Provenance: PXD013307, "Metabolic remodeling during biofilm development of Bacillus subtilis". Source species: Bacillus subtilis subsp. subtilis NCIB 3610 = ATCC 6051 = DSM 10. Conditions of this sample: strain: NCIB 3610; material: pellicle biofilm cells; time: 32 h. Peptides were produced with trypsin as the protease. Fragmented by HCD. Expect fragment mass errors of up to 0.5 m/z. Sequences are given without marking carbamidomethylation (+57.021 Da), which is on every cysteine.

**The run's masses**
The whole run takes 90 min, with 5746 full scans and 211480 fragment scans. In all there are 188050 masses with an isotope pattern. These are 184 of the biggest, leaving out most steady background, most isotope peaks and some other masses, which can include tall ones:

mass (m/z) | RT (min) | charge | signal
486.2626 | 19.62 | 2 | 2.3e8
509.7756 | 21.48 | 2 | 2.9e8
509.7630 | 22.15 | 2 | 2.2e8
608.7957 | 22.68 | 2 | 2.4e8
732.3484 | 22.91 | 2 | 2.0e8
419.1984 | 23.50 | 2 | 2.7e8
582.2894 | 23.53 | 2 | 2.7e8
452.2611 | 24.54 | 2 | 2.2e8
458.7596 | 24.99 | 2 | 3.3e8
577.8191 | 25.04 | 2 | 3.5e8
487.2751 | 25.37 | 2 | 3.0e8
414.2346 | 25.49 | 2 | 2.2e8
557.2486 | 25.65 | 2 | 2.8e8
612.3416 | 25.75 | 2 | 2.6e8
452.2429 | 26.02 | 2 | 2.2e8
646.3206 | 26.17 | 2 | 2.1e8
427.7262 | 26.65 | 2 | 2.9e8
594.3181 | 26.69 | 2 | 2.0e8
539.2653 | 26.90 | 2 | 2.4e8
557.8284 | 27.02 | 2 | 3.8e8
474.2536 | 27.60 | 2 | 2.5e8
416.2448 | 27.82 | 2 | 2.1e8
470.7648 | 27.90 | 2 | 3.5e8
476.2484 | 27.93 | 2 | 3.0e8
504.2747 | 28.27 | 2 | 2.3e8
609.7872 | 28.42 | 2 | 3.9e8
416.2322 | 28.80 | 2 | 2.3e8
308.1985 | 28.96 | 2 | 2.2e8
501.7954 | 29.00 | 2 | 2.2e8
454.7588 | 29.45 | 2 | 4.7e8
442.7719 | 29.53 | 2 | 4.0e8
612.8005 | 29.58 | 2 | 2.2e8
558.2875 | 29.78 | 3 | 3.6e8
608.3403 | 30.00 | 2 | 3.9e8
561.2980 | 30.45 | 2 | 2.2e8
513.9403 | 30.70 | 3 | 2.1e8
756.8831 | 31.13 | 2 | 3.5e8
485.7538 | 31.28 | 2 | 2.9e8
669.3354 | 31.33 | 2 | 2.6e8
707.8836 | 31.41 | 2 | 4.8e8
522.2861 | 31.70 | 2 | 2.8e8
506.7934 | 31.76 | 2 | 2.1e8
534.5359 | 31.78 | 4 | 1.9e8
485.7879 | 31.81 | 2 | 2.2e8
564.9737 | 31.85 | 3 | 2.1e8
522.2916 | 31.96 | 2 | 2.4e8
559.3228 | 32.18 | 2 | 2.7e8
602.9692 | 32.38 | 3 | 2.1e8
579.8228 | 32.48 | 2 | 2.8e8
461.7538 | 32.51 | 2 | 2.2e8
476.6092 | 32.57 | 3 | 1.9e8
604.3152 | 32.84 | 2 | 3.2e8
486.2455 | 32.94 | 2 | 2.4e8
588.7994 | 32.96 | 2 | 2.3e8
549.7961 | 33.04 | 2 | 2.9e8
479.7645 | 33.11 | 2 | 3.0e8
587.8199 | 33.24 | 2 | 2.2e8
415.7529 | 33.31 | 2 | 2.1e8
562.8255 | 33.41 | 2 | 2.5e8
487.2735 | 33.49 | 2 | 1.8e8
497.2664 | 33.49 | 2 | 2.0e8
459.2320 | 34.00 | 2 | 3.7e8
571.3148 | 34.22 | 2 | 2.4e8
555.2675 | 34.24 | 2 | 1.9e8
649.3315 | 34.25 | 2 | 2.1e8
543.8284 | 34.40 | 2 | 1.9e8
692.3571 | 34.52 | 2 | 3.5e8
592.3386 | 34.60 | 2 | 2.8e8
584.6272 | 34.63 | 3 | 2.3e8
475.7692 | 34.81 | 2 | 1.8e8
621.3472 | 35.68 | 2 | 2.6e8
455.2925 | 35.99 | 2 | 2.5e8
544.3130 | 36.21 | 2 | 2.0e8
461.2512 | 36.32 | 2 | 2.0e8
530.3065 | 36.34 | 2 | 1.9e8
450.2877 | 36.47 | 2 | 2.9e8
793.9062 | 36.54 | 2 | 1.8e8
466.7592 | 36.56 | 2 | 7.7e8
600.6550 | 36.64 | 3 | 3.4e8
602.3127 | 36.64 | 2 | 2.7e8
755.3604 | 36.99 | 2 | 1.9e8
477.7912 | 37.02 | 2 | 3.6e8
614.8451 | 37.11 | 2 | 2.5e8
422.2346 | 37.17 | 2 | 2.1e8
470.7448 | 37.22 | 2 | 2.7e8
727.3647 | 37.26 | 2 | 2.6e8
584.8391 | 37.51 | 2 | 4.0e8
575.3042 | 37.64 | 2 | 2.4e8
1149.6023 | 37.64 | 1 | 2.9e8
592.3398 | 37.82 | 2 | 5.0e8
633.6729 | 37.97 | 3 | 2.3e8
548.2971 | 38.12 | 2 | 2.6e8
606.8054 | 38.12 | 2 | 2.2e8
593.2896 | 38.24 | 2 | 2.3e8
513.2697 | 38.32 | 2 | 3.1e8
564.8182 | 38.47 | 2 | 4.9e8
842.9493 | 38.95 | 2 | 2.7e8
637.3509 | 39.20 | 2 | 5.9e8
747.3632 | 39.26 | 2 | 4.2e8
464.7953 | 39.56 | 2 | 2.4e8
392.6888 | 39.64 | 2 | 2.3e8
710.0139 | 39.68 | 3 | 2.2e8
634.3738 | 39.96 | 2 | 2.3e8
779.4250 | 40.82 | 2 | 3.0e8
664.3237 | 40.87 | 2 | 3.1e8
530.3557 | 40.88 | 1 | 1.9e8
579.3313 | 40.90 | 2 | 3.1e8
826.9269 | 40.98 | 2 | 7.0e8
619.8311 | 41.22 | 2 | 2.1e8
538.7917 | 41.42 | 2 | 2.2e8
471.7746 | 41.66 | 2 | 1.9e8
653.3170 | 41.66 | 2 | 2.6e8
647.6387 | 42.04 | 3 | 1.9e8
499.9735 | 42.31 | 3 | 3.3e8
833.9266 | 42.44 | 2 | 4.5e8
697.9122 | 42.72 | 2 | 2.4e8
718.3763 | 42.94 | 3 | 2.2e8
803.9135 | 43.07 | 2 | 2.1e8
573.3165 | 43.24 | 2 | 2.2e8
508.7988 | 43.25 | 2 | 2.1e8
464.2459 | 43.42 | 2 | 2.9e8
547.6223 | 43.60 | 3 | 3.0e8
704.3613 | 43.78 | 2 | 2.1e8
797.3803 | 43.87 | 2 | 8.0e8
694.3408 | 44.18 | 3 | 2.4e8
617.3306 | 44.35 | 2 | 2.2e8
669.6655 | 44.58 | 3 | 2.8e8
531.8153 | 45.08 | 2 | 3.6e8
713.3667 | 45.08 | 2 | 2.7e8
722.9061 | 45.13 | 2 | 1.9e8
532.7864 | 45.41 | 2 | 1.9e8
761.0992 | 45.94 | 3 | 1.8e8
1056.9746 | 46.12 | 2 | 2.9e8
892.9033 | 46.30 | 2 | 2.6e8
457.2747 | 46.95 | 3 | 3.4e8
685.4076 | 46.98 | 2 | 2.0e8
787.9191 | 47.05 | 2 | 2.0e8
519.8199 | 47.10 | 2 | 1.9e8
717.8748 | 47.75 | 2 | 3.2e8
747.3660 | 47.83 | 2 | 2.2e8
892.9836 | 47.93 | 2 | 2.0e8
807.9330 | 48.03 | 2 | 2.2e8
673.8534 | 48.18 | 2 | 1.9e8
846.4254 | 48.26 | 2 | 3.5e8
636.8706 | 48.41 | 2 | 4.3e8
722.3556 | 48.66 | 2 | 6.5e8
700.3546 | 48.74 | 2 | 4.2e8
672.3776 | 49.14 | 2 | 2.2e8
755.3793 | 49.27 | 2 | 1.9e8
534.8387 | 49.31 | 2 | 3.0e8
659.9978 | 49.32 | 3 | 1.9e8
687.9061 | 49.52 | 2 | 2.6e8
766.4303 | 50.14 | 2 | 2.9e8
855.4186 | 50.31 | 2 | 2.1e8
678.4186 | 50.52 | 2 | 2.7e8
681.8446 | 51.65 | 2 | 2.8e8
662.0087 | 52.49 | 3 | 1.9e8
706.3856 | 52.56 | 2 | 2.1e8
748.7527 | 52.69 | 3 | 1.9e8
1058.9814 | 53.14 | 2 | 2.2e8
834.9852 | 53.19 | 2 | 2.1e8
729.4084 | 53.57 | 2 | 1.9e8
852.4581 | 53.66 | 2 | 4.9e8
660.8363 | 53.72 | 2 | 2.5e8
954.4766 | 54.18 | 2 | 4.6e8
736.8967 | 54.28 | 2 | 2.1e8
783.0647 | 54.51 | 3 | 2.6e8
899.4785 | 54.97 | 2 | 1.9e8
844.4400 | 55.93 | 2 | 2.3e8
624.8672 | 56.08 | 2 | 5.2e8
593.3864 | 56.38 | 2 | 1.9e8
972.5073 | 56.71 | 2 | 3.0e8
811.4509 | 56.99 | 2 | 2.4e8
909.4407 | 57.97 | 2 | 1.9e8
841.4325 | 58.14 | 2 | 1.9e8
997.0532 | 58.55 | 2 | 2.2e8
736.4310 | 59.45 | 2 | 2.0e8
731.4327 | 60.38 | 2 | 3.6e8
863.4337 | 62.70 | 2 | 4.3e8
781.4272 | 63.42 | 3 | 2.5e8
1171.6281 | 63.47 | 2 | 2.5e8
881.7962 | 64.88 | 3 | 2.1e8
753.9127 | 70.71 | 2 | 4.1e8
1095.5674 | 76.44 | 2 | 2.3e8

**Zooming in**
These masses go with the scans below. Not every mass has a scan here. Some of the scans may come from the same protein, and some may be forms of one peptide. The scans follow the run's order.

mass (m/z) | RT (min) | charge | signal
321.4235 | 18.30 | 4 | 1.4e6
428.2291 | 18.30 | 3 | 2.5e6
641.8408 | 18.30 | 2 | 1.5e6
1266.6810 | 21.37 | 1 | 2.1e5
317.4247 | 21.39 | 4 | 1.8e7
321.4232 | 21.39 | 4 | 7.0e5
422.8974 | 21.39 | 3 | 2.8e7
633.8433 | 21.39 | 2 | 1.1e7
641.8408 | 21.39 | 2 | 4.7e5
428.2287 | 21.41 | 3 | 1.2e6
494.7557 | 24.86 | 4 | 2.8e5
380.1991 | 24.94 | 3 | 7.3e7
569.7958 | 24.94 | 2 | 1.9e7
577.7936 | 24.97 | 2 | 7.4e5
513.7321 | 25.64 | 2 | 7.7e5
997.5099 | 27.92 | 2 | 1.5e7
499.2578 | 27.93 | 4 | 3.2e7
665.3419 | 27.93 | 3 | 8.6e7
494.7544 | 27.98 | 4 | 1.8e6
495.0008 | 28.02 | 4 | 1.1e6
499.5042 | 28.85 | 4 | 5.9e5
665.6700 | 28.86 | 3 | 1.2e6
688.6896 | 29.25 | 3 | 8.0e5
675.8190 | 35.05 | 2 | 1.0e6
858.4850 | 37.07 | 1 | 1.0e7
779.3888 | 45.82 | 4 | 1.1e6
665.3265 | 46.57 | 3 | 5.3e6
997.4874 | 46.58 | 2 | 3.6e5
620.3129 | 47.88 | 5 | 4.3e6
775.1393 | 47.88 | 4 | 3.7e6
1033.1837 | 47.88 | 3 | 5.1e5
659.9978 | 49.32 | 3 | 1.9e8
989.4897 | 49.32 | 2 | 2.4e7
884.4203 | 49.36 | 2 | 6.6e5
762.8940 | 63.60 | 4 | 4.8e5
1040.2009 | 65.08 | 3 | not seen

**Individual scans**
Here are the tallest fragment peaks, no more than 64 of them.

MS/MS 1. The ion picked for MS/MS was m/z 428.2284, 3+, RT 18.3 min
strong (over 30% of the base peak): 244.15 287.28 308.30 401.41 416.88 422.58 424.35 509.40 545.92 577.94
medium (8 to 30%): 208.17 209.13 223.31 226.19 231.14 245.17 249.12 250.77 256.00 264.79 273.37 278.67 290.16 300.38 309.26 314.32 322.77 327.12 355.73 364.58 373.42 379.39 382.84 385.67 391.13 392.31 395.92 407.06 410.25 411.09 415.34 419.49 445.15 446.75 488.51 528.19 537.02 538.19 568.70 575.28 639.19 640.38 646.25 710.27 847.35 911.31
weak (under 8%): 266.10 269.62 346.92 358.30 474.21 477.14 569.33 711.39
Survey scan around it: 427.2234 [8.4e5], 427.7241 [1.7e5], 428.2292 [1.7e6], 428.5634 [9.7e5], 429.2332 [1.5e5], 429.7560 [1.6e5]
Interpretation: KHGLHATFM(ox)PK (0.99)
Interpreted peaks: 244.15 (y2+), 391.13 (y3+), 538.19 (y4+), 269.62 (y4++), 639.19 (y5+), 710.27 (y6+), 355.73 (y6++), 847.35 (y7+), 424.35 (y7++), 509.40 (y9++), 577.94 (y10++), 266.10 (b2+), 287.28 (b5++), 322.77 (b6++), 373.42 (b7++), 446.75 (b8++), 249.12 (b2-NH3+ or b7+++), 568.70 (b10++ or y10-H2O++), 422.58 (precursor-H2O+++), 640.38 (y5+ isotope), 711.39 (y6+ isotope)

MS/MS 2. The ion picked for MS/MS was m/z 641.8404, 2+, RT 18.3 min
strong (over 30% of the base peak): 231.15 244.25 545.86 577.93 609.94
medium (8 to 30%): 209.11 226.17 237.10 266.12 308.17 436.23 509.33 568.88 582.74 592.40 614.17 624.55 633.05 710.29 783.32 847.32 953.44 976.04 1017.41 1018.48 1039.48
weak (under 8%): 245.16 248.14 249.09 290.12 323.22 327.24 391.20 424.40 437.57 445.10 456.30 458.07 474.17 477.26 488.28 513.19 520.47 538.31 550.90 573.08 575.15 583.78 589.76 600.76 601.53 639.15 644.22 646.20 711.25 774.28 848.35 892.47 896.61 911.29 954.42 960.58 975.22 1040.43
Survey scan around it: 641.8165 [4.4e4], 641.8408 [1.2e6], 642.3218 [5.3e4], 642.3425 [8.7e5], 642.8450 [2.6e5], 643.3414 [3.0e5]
The same neutral mass as scan 1, in a different charge state and at about the same time. Recurring here: scan 1's b2+, y2+, y3+, y4+, y6+, y7+, y9++ and y10++.
Interpretation: KHGLHATFM(ox)PK (0.99)
Interpreted peaks: 244.25 (y2+), 391.20 (y3+), 538.31 (y4+), 710.29 (y6+), 847.32 (y7+), 960.58 (y8+), 1017.41 (y9+), 509.33 (y9++), 577.93 (y10++), 266.12 (b2+), 323.22 (b3+), 436.23 (b4+), 644.22 (b6+), 892.47 (b8+), 1039.48 (b9+), 226.17 (y2-H2O+), 248.14 (b2-H2O+), 568.88 (b10++ or y10-H2O++), 633.05 (precursor-H2O++), 711.25 (y6+ isotope), 848.35 (y7+ isotope), 1018.48 (y9+ isotope), 1040.43 (b9+ isotope)

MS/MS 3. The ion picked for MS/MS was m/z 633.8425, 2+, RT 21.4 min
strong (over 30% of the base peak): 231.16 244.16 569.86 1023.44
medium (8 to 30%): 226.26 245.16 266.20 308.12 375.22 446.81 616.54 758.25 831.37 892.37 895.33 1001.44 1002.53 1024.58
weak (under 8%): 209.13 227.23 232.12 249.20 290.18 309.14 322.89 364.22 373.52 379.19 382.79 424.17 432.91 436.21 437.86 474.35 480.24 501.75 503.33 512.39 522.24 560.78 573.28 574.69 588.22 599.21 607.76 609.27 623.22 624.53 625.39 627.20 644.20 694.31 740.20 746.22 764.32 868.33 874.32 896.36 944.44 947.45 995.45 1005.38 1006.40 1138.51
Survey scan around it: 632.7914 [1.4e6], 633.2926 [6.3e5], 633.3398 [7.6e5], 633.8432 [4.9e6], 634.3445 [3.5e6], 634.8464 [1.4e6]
Against scan 1, the neutral mass is about 15.99 Da lighter. Recurring here: scan 1's b2+, b8++ and y2+. Shifted by that mass: that scan's y3+ to 375.22, y4+ to 522.24, y5+ to 623.22, y6+ to 694.31, y7+ to 831.37.
Interpretation: KHGLHATFMPK (0.99)
Interpreted peaks: 244.16 (y2+), 375.22 (y3+), 522.24 (y4+), 623.22 (y5+), 694.31 (y6+), 831.37 (y7+), 944.44 (y8+), 1001.44 (y9+), 1138.51 (y10+), 569.86 (y10++), 266.20 (b2+), 436.21 (b4+), 573.28 (b5+), 892.37 (b8+), 446.81 (b8++), 1023.44 (b9+), 226.26 (y2-H2O+), 249.20 (b2-NH3+), 627.20 (b6-NH3+), 1005.38 (b9-H2O+), 995.45 (a9+), 1002.53 (y9+ isotope), 1024.58 (b9+ isotope)

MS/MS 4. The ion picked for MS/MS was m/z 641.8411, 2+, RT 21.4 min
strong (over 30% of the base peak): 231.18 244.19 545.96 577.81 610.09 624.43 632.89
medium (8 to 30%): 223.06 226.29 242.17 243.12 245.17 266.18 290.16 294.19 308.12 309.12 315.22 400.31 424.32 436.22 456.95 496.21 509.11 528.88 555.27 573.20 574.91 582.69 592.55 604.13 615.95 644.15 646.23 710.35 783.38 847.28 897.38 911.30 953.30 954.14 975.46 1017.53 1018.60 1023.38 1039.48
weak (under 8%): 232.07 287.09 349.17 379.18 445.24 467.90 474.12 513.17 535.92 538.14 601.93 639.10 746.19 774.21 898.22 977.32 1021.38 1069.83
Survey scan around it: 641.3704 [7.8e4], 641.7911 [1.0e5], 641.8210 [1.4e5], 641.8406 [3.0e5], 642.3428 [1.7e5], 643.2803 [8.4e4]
The same precursor as scan 2, but 3 min later. The peaks in common include that scan's b6+, b9+, y2+, y4+, y6+, y7+, y9+ and y10++.
Interpretation: KHGLHATFM(ox)PK (0.99)
Interpreted peaks: 244.19 (y2+), 538.14 (y4+), 639.10 (y5+), 710.35 (y6+), 847.28 (y7+), 424.32 (y7++), 1017.53 (y9+), 577.81 (y10++), 266.18 (b2+), 436.22 (b4+), 573.20 (b5+), 287.09 (b5++), 644.15 (b6+), 1039.48 (b9+), 555.27 (b5-H2O+), 1021.38 (b9-H2O+), 632.89 (precursor-H2O++), 1018.60 (y9+ isotope)

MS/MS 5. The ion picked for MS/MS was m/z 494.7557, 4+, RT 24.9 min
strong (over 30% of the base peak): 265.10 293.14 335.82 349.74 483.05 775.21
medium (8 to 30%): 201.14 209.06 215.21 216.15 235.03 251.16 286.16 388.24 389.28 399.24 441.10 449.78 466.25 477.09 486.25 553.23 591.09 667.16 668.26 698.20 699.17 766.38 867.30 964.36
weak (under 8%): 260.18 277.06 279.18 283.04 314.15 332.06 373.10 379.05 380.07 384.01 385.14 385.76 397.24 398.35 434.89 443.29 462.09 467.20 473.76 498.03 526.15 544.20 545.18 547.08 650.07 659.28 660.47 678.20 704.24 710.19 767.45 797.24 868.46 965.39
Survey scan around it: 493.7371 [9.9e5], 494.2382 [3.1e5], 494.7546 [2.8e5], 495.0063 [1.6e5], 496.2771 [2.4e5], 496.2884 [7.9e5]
Interpretation: no reliable match

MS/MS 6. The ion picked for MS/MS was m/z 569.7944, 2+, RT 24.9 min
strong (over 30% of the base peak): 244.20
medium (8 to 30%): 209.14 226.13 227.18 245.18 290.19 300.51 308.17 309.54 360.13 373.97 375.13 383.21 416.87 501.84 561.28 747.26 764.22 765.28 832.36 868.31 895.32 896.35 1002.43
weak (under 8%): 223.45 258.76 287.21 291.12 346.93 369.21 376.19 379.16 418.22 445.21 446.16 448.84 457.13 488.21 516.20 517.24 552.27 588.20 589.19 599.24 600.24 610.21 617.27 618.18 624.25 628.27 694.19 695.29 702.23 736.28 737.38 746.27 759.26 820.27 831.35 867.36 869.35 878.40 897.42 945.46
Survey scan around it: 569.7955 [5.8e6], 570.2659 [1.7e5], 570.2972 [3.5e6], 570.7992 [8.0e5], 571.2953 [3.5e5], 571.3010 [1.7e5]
Compared with scan 3, this peptide measures about 128.10 Da lighter. The peaks in common include that scan's y2+, y6+ and y7+. Moved by the same mass: that scan's b4+ to 308.17 (b3+ here), b5+ to 445.21 (b4+ here), b8+ to 764.22 (b7+ here), b9+ to 895.32 (b8+ here).
Interpretation: HGLHATFMPK (0.99)
Interpreted peaks: 244.20 (y2+), 694.19 (y6+), 831.35 (y7+), 308.17 (b3+), 445.21 (b4+), 516.20 (b5+), 617.27 (b6+), 764.22 (b7+), 895.32 (b8+), 226.13 (y2-H2O+), 290.19 (b3-H2O+), 599.24 (b6-H2O+), 746.27 (b7-H2O+)

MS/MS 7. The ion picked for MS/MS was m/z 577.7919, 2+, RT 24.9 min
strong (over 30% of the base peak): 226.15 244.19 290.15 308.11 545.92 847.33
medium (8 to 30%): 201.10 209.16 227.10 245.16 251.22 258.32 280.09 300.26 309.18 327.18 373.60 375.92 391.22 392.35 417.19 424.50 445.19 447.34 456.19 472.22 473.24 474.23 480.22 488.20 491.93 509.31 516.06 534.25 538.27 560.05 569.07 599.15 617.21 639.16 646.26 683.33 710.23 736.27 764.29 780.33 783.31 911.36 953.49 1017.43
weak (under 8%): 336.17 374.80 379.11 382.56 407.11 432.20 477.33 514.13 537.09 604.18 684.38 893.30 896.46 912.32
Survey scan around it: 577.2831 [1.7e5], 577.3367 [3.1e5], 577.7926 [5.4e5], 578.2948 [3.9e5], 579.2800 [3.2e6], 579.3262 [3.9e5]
Compared with scan 6, the neutral mass is about 16.00 Da heavier. Shared peaks include that scan's b3+, b4+, b6+, b7+ and y2+. Moved by the same mass: that scan's b8+ to 911.36, y6+ to 710.23, y7+ to 847.33.
Interpretation: HGLHATFM(ox)PK (0.99)
Interpreted peaks: 244.19 (y2+), 391.22 (y3+), 538.27 (y4+), 639.16 (y5+), 710.23 (y6+), 847.33 (y7+), 1017.43 (y9+), 509.31 (y9++), 308.11 (b3+), 445.19 (b4+), 617.21 (b6+), 764.29 (b7+), 382.56 (b7++), 911.36 (b8+), 226.15 (y2-H2O+), 290.15 (b3-H2O+), 893.30 (b8-H2O+), 280.09 (a3+), 417.19 (a4+), 488.20 (a5+), 912.32 (b8+ isotope)

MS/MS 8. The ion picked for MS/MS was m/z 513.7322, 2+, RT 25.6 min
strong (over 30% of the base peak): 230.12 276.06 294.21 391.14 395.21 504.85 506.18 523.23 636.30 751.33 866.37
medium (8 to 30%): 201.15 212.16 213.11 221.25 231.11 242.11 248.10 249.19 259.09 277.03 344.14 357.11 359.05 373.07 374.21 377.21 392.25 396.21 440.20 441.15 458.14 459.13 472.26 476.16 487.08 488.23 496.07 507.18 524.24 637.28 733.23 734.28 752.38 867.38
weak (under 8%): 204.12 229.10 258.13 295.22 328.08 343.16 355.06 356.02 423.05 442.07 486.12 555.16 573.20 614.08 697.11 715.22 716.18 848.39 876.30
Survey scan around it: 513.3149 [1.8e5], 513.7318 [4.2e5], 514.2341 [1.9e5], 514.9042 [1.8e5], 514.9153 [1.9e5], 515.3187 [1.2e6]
Interpretation: CDDIQTFK (0.99)
Interpreted peaks: 294.21 (y2+), 395.21 (y3+), 523.23 (y4+), 636.30 (y5+), 751.33 (y6+), 866.37 (y7+), 276.06 (b2+), 391.14 (b3+), 733.23 (b6+), 377.21 (y3-H2O+), 848.39 (y7-H2O+), 258.13 (b2-H2O+), 373.07 (b3-H2O+), 486.12 (b4-H2O+), 715.22 (b6-H2O+), 716.18 (b6-NH3+), 248.10 (a2+), 476.16 (a4+), 504.85 (precursor-H2O++), 392.25 (b3+ isotope), 396.21 (y3+ isotope), 524.24 (y4+ isotope), 637.28 (y5+ isotope), 752.38 (y6+ isotope), 867.38 (y7+ isotope)

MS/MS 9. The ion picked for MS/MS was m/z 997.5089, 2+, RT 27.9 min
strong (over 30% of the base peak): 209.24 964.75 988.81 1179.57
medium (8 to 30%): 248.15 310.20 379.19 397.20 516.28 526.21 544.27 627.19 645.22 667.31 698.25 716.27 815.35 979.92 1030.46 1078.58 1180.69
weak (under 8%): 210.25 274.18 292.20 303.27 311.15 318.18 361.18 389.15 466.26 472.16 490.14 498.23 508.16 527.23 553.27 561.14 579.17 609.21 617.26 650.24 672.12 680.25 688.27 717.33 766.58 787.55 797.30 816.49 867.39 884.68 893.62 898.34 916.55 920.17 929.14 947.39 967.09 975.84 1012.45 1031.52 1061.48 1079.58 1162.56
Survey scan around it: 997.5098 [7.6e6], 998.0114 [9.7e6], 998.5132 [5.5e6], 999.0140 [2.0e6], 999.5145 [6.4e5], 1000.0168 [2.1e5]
Interpretation: HATSFTAVTNPTVNSYKR (0.99)
Interpreted peaks: 303.27 (y2+), 466.26 (y3+), 553.27 (y4+), 667.31 (y5+), 766.58 (y6+), 867.39 (y7+), 964.75 (y8+), 1078.58 (y9+), 1179.57 (y10+), 893.62 (y16++), 929.14 (y17++), 209.24 (b2+), 310.20 (b3+), 397.20 (b4+), 544.27 (b5+), 645.22 (b6+), 716.27 (b7+), 815.35 (b8+), 916.55 (b9+), 1030.46 (b10+), 650.24 (y5-NH3+), 1061.48 (y9-NH3+), 1162.56 (y10-NH3+), 292.20 (b3-H2O+), 379.19 (b4-H2O+), 526.21 (b5-H2O+), 627.19 (b6-H2O+), 698.25 (b7-H2O+), 797.30 (b8-H2O+), 898.34 (b9-H2O+), 1012.45 (b10-H2O+), 516.28 (a5+), 617.26 (a6+), 688.27 (a7+), 787.55 (a8+), 988.81 (precursor-H2O++), 527.23 (b5-H2O+ isotope), 717.33 (b7+ isotope), 816.49 (b8+ isotope), 1031.52 (b10+ isotope), 1079.58 (y9+ isotope), 1180.69 (y10+ isotope)

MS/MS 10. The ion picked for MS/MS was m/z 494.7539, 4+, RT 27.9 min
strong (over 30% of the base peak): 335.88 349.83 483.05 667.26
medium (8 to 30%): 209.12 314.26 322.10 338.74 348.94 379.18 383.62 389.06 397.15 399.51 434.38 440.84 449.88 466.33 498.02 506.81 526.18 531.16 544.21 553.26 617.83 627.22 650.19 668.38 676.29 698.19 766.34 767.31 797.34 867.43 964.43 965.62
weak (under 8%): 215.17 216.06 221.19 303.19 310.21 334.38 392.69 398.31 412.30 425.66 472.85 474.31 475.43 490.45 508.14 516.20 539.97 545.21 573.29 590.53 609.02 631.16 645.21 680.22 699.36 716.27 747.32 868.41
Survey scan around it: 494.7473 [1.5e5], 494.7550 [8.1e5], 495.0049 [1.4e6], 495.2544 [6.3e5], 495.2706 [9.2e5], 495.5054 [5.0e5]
Interpretation: unassigned

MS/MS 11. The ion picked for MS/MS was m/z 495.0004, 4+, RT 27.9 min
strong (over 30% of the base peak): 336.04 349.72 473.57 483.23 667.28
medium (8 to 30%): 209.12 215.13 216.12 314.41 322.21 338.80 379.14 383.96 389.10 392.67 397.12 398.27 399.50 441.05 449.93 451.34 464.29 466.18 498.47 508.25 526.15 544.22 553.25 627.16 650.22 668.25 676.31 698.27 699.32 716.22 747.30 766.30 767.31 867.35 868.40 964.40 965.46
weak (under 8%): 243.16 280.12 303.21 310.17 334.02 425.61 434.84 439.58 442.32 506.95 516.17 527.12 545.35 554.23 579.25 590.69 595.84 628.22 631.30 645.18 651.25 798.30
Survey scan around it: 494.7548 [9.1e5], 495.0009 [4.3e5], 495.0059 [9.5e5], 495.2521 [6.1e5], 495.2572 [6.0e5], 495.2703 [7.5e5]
Interpretation: HATSFTAVTN(-nh3)PTVNSYKR (0.45); else something else (0.55)
Interpreted peaks: 303.21 (y2+), 466.18 (y3+), 553.25 (y4+), 667.28 (y5+), 334.02 (y5++), 766.30 (y6+), 867.35 (y7+), 964.40 (y8+), 483.23 (y8++), 631.30 (y11++), 209.12 (b2+), 310.17 (b3+), 397.12 (b4+), 544.22 (b5+), 645.18 (b6+), 716.22 (b7+), 379.14 (b4-H2O+), 526.15 (b5-H2O+), 627.16 (b6-H2O+), 698.27 (b7-H2O+), 349.72 (b7-H2O++), 747.30 (b15-H2O++), 516.17 (a5+), 554.23 (y4+ isotope), 628.22 (b6-H2O+ isotope)

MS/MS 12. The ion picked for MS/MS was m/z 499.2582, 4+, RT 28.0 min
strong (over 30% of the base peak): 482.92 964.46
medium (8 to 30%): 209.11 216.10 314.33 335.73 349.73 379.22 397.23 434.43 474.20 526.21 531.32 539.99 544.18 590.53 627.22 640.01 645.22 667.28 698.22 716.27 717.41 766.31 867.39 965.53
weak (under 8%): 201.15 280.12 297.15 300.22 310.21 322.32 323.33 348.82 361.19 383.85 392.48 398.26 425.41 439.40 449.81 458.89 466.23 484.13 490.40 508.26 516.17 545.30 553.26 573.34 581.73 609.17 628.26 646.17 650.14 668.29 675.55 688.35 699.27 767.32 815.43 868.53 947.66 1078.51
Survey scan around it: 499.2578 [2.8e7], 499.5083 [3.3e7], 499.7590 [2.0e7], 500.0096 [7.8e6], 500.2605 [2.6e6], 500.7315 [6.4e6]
The same neutral mass as scan 9, at another charge and at about the same time. Recurring here: that scan's b8+, y3+, y4+, y5+, y6+, y7+, y8+ and y9+.
Interpretation: HATSFTAVTNPTVNSYKR (0.99)
Interpreted peaks: 466.23 (y3+), 553.26 (y4+), 667.28 (y5+), 766.31 (y6+), 867.39 (y7+), 434.43 (y7++), 964.46 (y8+), 482.92 (y8++), 1078.51 (y9+), 539.99 (y9++), 590.53 (y10++), 640.01 (y11++), 675.55 (y12++), 209.11 (b2+), 310.21 (b3+), 397.23 (b4+), 544.18 (b5+), 645.22 (b6+), 716.27 (b7+), 815.43 (b8+), 458.89 (b9++), 526.21 (b5-H2O+), 627.22 (b6-H2O+), 698.22 (b7-H2O+), 398.26 (b4+ isotope), 628.26 (b6-H2O+ isotope), 646.17 (b6+ isotope), 668.29 (y5+ isotope), 699.27 (b7-H2O+ isotope), 717.41 (b7+ isotope), 767.32 (y6+ isotope), 868.53 (y7+ isotope), 965.53 (y8+ isotope)

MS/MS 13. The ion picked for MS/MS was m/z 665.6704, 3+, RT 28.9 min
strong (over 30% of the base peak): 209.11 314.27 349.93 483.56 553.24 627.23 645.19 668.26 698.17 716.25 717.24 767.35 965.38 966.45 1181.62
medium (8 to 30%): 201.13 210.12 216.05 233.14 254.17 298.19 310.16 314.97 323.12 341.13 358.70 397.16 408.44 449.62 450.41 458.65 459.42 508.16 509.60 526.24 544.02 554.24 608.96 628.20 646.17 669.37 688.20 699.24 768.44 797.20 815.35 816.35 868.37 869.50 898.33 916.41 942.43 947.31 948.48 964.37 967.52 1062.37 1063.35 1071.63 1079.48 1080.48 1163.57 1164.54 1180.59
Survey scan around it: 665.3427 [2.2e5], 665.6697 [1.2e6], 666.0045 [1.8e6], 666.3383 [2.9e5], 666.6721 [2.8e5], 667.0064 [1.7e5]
Compared with scan 12, the neutral mass is about 0.99 Da heavier. The peaks in common include that scan's b2+, b3+, b4+, b6+, b7+, b8+, b9++ and y4+.
Interpretation: HATSFTAVTNPTVN(deam)SYKR (0.85); else HATSFTAVTNPTVNSYKR(cit) (0.05)
Interpreted peaks for the first candidate: 553.24 (y4+), 668.26 (y5+), 767.35 (y6+), 868.37 (y7+), 965.38 (y8+), 1079.48 (y9+), 1180.59 (y10+), 209.11 (b2+), 310.16 (b3+), 397.16 (b4+), 645.19 (b6+), 323.12 (b6++), 716.25 (b7+), 358.70 (b7++), 815.35 (b8+), 916.41 (b9+), 458.65 (b9++), 526.24 (b5-H2O+), 627.23 (b6-H2O+), 898.33 (b9-H2O+), 449.62 (b9-H2O++), 554.24 (y4+ isotope), 628.20 (b6-H2O+ isotope), 646.17 (b6+ isotope), 669.37 (y5+ isotope), 717.24 (b7+ isotope), 768.44 (y6+ isotope), 816.35 (b8+ isotope), 869.50 (y7+ isotope), 966.45 (y8+ isotope)

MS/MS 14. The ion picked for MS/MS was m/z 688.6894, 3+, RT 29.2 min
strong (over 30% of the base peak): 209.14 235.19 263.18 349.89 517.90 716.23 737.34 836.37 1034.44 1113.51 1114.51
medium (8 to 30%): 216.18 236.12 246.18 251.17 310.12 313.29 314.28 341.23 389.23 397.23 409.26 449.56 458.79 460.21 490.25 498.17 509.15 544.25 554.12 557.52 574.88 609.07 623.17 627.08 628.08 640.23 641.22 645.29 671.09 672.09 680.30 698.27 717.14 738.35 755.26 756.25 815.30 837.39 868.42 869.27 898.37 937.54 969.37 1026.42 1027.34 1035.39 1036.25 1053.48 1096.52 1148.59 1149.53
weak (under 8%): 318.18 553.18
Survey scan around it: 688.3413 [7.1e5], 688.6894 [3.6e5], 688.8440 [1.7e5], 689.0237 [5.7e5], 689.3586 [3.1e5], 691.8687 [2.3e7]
Against scan 12, the neutral mass is about 70.04 Da heavier. Recurring here: scan 12's b2+, b3+, b4+, b5+, b6+, b7+, b8+ and b9++. Shifted by that mass: that scan's y4+ to 623.17, y5+ to 737.34, y6+ to 836.37, y7+ to 937.54, y8+ to 1034.44.
Interpretation: HATSFTAVTNPTVNSYK(but)R (0.55); else something else (0.45)
Interpreted peaks: 623.17 (y4+), 737.34 (y5+), 836.37 (y6+), 937.54 (y7+), 1034.44 (y8+), 517.90 (y8++), 1148.59 (y9+), 574.88 (y9++), 209.14 (b2+), 310.12 (b3+), 397.23 (b4+), 544.25 (b5+), 645.29 (b6+), 716.23 (b7+), 815.30 (b8+), 458.79 (b9++), 698.27 (b7-H2O+), 898.37 (b9-H2O+), 717.14 (b7+ isotope), 738.35 (y5+ isotope), 837.39 (y6+ isotope), 1035.39 (y8+ isotope), 1149.53 (y9+ isotope)

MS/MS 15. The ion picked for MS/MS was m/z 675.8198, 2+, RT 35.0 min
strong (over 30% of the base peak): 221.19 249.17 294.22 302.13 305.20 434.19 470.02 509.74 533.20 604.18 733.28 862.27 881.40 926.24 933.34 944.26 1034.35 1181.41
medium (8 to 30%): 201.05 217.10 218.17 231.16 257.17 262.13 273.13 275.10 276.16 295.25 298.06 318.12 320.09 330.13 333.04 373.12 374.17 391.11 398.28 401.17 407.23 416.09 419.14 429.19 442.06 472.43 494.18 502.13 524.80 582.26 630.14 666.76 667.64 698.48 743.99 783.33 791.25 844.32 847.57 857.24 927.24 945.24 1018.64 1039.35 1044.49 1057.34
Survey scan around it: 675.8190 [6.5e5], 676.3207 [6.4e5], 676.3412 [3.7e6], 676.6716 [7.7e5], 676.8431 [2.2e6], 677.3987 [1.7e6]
Interpretation: GSGMHCNLSLFK (0.99)
Interpreted peaks: 294.22 (y2+), 407.23 (y3+), 494.18 (y4+), 881.40 (y7+), 509.74 (y8++), 604.18 (y10++), 333.04 (b4+), 470.02 (b5+), 630.14 (b6+), 857.24 (b8+), 429.19 (b8++), 944.26 (b9+), 1057.34 (b10+), 276.16 (y2-H2O+), 926.24 (b9-H2O+), 1039.35 (b10-H2O+), 442.06 (a5+), 666.76 (precursor-H2O++), 945.24 (b9+ isotope)

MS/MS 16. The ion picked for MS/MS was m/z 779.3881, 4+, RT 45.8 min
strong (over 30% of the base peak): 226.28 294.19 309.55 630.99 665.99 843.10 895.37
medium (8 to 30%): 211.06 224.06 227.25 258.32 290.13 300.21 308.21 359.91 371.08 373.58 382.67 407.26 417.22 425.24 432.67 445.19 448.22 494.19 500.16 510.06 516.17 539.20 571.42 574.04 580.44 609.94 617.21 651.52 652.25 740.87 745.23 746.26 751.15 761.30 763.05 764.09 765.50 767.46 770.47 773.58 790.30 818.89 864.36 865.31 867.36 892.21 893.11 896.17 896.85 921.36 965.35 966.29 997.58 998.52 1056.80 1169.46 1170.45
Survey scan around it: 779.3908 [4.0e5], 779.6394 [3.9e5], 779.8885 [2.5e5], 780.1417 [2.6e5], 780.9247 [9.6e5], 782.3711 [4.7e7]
Interpretation: HGLHATFMPKPLFGVNGSGM(ox)HCNLSLFK at M+1 (0.98)
Interpreted peaks: 294.19 (y2+), 407.26 (y3+), 494.19 (y4+), 790.30 (y14++), 818.89 (y15++), 997.58 (y18++), 308.21 (b3+), 445.19 (b4+), 516.17 (b5+), 617.21 (b6+), 309.55 (b6++), 382.67 (b7++), 895.37 (b8+), 448.22 (b8++), 665.99 (b12++), 864.36 (y7-NH3+), 290.13 (b3-H2O+), 746.26 (b7-H2O+), 896.17 (b8+ isotope)

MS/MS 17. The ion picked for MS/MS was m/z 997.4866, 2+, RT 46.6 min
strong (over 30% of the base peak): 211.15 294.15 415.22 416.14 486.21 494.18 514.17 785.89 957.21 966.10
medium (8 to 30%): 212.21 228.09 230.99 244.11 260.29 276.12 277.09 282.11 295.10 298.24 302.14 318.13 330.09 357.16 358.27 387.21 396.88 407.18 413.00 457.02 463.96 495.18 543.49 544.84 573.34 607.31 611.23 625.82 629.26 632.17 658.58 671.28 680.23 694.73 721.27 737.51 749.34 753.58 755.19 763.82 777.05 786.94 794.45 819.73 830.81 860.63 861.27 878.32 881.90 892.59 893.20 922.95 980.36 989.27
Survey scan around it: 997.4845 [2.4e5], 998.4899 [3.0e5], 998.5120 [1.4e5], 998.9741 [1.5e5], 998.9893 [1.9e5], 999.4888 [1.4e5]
Against scan 15, this peptide measures about 643.33 Da heavier. Shared peaks include that scan's y2+, y3+ and y4+.
Interpretation: PLFGVNGSGM(ox)HCNLSLFK (0.99)
Interpreted peaks: 294.15 (y2+), 407.18 (y3+), 494.18 (y4+), 607.31 (y5+), 721.27 (y6+), 892.59 (y16++), 211.15 (b2+), 358.27 (b3+), 415.22 (b4+), 514.17 (b5+), 276.12 (y2-H2O+), 611.23 (b6-NH3+), 330.09 (a3+), 387.21 (a4+), 486.21 (a5+), 495.18 (y4+ isotope)

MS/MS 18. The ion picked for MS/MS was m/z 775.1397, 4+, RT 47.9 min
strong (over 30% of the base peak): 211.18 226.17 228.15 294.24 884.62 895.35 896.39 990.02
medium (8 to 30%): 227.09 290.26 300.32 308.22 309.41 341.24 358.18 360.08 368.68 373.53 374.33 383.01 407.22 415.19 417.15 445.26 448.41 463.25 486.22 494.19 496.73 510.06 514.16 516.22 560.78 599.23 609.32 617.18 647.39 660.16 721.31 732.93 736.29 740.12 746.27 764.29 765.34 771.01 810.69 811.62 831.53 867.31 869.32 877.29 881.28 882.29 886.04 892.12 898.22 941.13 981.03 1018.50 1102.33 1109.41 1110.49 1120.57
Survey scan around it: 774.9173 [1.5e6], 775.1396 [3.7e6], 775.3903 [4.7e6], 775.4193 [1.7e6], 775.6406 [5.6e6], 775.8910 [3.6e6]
Against scan 15, the neutral mass is about 1746.90 Da heavier. Recurring here: that scan's y2+, y3+, y4+ and y7+.
Interpretation: HGLHATFMPKPLFGVNGSGMHCNLSLFK (0.99)
Interpreted peaks: 294.24 (y2+), 407.22 (y3+), 494.19 (y4+), 721.31 (y6+), 881.28 (y7+), 1018.50 (y8+), 647.39 (y11++), 732.93 (y13++), 810.69 (y15++), 884.62 (y16++), 941.13 (y17++), 660.16 (y18+++), 308.22 (b3+), 445.26 (b4+), 516.22 (b5+), 617.18 (b6+), 764.29 (b7+), 895.35 (b8+), 448.41 (b8++), 496.73 (b9++), 1120.57 (b10+), 560.78 (b10++), 609.32 (b11++), 599.23 (b6-H2O+), 746.27 (b7-H2O+), 877.29 (b8-H2O+), 765.34 (b7+ isotope), 882.29 (y7+ isotope), 896.39 (b8+ isotope)

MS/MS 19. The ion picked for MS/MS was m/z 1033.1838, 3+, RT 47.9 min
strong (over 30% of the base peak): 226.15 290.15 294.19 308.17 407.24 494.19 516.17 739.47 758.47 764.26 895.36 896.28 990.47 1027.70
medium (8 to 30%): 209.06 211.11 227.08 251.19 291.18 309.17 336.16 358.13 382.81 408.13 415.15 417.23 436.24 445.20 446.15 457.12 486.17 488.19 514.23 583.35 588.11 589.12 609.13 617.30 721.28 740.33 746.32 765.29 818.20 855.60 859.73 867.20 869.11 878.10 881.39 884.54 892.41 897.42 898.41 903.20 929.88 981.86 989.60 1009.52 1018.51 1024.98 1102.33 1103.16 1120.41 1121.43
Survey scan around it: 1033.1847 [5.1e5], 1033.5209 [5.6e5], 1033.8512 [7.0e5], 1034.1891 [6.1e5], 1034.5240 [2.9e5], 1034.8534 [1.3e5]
Same neutral mass as scan 18, in a different charge state and at about the same time. Shared peaks include that scan's b8+, y2+, y3+, y4+, y6+, y7+, y8+ and y16++.
Interpretation: HGLHATFMPKPLFGVNGSGMHCNLSLFK (0.99)
Interpreted peaks: 294.19 (y2+), 407.24 (y3+), 494.19 (y4+), 721.28 (y6+), 881.39 (y7+), 1018.51 (y8+), 884.54 (y16++), 989.60 (y18++), 1102.33 (y20++), 308.17 (b3+), 445.20 (b4+), 516.17 (b5+), 617.30 (b6+), 764.26 (b7+), 382.81 (b7++), 895.36 (b8+), 739.47 (b13++), 903.20 (b17++), 290.15 (b3-H2O+), 746.32 (b7-H2O+), 417.23 (a4+), 765.29 (b7+ isotope)

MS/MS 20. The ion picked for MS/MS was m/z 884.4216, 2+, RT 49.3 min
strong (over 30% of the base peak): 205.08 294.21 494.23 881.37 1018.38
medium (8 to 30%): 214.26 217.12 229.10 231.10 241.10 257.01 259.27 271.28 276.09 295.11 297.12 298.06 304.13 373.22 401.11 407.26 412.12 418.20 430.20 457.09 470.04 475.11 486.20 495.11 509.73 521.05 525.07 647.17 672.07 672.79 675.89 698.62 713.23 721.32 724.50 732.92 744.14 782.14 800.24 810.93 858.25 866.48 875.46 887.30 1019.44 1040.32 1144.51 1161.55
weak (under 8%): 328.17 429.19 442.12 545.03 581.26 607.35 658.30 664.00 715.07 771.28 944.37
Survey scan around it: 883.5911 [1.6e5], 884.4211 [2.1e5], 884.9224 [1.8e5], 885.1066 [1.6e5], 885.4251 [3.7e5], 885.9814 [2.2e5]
Relative to scan 15, the neutral mass is about 417.20 Da heavier. The peaks in common include scan 15's y2+, y3+, y4+, y7+ and y8++. Moved by the same mass: that scan's b5+ to 887.30 (b9+ here).
Interpretation: FGVNGSGMHCNLSLFK (0.99)
Interpreted peaks: 294.21 (y2+), 407.26 (y3+), 494.23 (y4+), 607.35 (y5+), 721.32 (y6+), 881.37 (y7+), 1018.38 (y8+), 509.73 (y8++), 675.89 (y12++), 732.92 (y13++), 810.93 (y15++), 205.08 (b2+), 304.13 (b3+), 418.20 (b4+), 475.11 (b5+), 887.30 (b9+), 581.26 (b11++), 401.11 (b4-NH3+), 457.09 (b5-H2O+), 545.03 (b6-NH3+), 276.09 (a3+ or y2-H2O+), 875.46 (precursor-H2O++), 495.11 (y4+ isotope), 1019.44 (y8+ isotope)

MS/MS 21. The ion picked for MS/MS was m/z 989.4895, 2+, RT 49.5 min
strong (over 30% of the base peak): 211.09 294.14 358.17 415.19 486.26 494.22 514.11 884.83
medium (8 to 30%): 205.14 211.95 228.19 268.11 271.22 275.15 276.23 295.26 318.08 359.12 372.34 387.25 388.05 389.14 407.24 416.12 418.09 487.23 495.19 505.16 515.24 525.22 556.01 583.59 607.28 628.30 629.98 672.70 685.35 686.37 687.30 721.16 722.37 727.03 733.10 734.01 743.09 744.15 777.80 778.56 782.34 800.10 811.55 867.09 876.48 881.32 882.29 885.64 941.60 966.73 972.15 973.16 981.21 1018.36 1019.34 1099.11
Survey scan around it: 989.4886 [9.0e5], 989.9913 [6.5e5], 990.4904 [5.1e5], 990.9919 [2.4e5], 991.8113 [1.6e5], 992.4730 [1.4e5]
Compared with scan 17, this peptide measures about 15.99 Da lighter. Shared peaks include scan 17's b2+, b3+, b4+, b5+, y2+, y3+, y4+ and y5+. Shifted by that mass, divided by the ion's charge: that scan's y16++ to 884.83.
Interpretation: PLFGVNGSGMHCNLSLFK (0.99)
Interpreted peaks: 294.14 (y2+), 407.24 (y3+), 494.22 (y4+), 607.28 (y5+), 881.32 (y7+), 1018.36 (y8+), 782.34 (y14++), 884.83 (y16++), 211.09 (b2+), 358.17 (b3+), 415.19 (b4+), 514.11 (b5+), 628.30 (b6+), 685.35 (b7+), 387.25 (a4+), 486.26 (a5+), 416.12 (b4+ isotope), 495.19 (y4+ isotope), 882.29 (y7+ isotope)

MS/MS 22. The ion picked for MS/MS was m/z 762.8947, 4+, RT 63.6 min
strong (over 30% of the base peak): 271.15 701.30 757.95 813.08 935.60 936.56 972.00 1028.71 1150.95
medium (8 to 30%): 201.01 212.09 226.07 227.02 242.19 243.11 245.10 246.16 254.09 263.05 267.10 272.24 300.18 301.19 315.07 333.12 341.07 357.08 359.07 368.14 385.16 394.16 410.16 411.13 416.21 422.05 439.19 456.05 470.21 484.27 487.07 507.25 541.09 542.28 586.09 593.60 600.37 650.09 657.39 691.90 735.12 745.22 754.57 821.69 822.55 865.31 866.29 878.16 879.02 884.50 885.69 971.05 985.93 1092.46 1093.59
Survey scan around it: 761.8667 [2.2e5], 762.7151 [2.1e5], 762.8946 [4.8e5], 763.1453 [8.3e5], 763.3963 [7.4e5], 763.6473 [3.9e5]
Interpretation: NGVNAFFDENADLQLSETAKHFIAGIVK (0.99)
Interpreted peaks: 246.16 (y2+), 359.07 (y3+), 416.21 (y4+), 487.07 (y5+), 600.37 (y6+), 884.50 (y8+), 657.39 (y12++), 701.30 (y13++), 821.69 (y15++), 878.16 (y16++), 935.60 (y17++), 971.05 (y18++), 1092.46 (y20++), 271.15 (b3+), 385.16 (b4+), 456.05 (b5+), 865.31 (b8+), 341.07 (y3-H2O+), 470.21 (y5-NH3+), 254.09 (b3-NH3+), 368.14 (b4-NH3+)

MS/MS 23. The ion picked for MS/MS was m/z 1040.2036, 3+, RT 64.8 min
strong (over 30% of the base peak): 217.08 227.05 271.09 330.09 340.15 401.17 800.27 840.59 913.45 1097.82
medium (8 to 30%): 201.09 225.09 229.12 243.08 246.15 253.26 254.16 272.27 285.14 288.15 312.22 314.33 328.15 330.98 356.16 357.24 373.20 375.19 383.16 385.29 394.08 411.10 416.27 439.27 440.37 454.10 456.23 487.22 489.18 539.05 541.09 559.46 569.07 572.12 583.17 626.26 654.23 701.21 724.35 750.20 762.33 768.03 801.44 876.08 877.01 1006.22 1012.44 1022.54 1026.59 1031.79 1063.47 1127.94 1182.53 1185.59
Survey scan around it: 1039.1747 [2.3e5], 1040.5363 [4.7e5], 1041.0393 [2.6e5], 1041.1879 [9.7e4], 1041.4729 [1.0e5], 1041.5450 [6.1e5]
Interpretation: unidentified

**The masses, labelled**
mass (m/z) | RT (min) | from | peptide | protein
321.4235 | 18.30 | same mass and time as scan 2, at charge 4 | KHGLHATFM(ox)PK | glnA
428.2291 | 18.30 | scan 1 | KHGLHATFM(ox)PK | glnA
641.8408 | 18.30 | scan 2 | KHGLHATFM(ox)PK | glnA
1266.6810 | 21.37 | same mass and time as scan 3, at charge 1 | KHGLHATFMPK | glnA
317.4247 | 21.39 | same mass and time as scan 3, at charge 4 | KHGLHATFMPK | glnA
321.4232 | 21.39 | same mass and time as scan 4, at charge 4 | KHGLHATFM(ox)PK | glnA
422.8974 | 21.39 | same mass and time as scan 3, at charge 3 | KHGLHATFMPK | glnA
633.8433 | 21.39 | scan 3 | KHGLHATFMPK | glnA
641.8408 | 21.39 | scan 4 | KHGLHATFM(ox)PK | glnA
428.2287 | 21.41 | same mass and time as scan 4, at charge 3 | KHGLHATFM(ox)PK | glnA
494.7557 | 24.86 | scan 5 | no label | -
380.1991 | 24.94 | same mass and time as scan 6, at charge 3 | HGLHATFMPK | glnA
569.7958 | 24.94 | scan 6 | HGLHATFMPK | glnA
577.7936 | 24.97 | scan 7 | HGLHATFM(ox)PK | glnA
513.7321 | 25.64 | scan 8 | CDDIQTFK | glnA
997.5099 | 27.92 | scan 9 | HATSFTAVTNPTVNSYKR | glnA
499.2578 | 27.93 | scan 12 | HATSFTAVTNPTVNSYKR | glnA
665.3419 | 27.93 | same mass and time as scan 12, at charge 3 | HATSFTAVTNPTVNSYKR | glnA
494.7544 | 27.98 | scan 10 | no label | -
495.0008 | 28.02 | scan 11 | HATSFTAVTN(-nh3)PTVNSYKR (only a guess) | glnA, if the peptide is right
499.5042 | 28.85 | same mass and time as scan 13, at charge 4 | HATSFTAVTNPTVN(deam)SYKR (site uncertain) | glnA
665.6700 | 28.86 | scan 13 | HATSFTAVTNPTVN(deam)SYKR (site uncertain) | glnA
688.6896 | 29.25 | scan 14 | HATSFTAVTNPTVNSYK(but)R (uncertain) | glnA, if the peptide is right
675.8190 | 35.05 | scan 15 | GSGMHCNLSLFK | glnA
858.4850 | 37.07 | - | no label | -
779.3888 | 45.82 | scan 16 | HGLHATFMPKPLFGVNGSGM(ox)HCNLSLFK at M+1 | glnA
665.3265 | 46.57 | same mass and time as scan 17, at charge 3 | PLFGVNGSGM(ox)HCNLSLFK | glnA
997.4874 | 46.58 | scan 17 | PLFGVNGSGM(ox)HCNLSLFK | glnA
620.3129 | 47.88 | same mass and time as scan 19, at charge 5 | HGLHATFMPKPLFGVNGSGMHCNLSLFK | glnA
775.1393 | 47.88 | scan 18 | HGLHATFMPKPLFGVNGSGMHCNLSLFK | glnA
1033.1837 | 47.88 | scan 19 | HGLHATFMPKPLFGVNGSGMHCNLSLFK | glnA
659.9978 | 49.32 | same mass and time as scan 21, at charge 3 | PLFGVNGSGMHCNLSLFK | glnA
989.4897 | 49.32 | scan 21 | PLFGVNGSGMHCNLSLFK | glnA
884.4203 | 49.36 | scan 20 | FGVNGSGMHCNLSLFK | glnA
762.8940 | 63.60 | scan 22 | NGVNAFFDENADLQLSETAKHFIAGIVK | glnA
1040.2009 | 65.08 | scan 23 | no label | -

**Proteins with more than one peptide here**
- Scans 1, 2, 3, 4, 6, 7, 8, 9, 12, 13, 15, 16, 17, 18, 19, 20, 21 and 22: 9 peptides of Glutamine synthetase (glnA, P12425). These scans cover residues 208-215 and 224-298 of its 444 residues. Scans 11 and 14 may belong here too.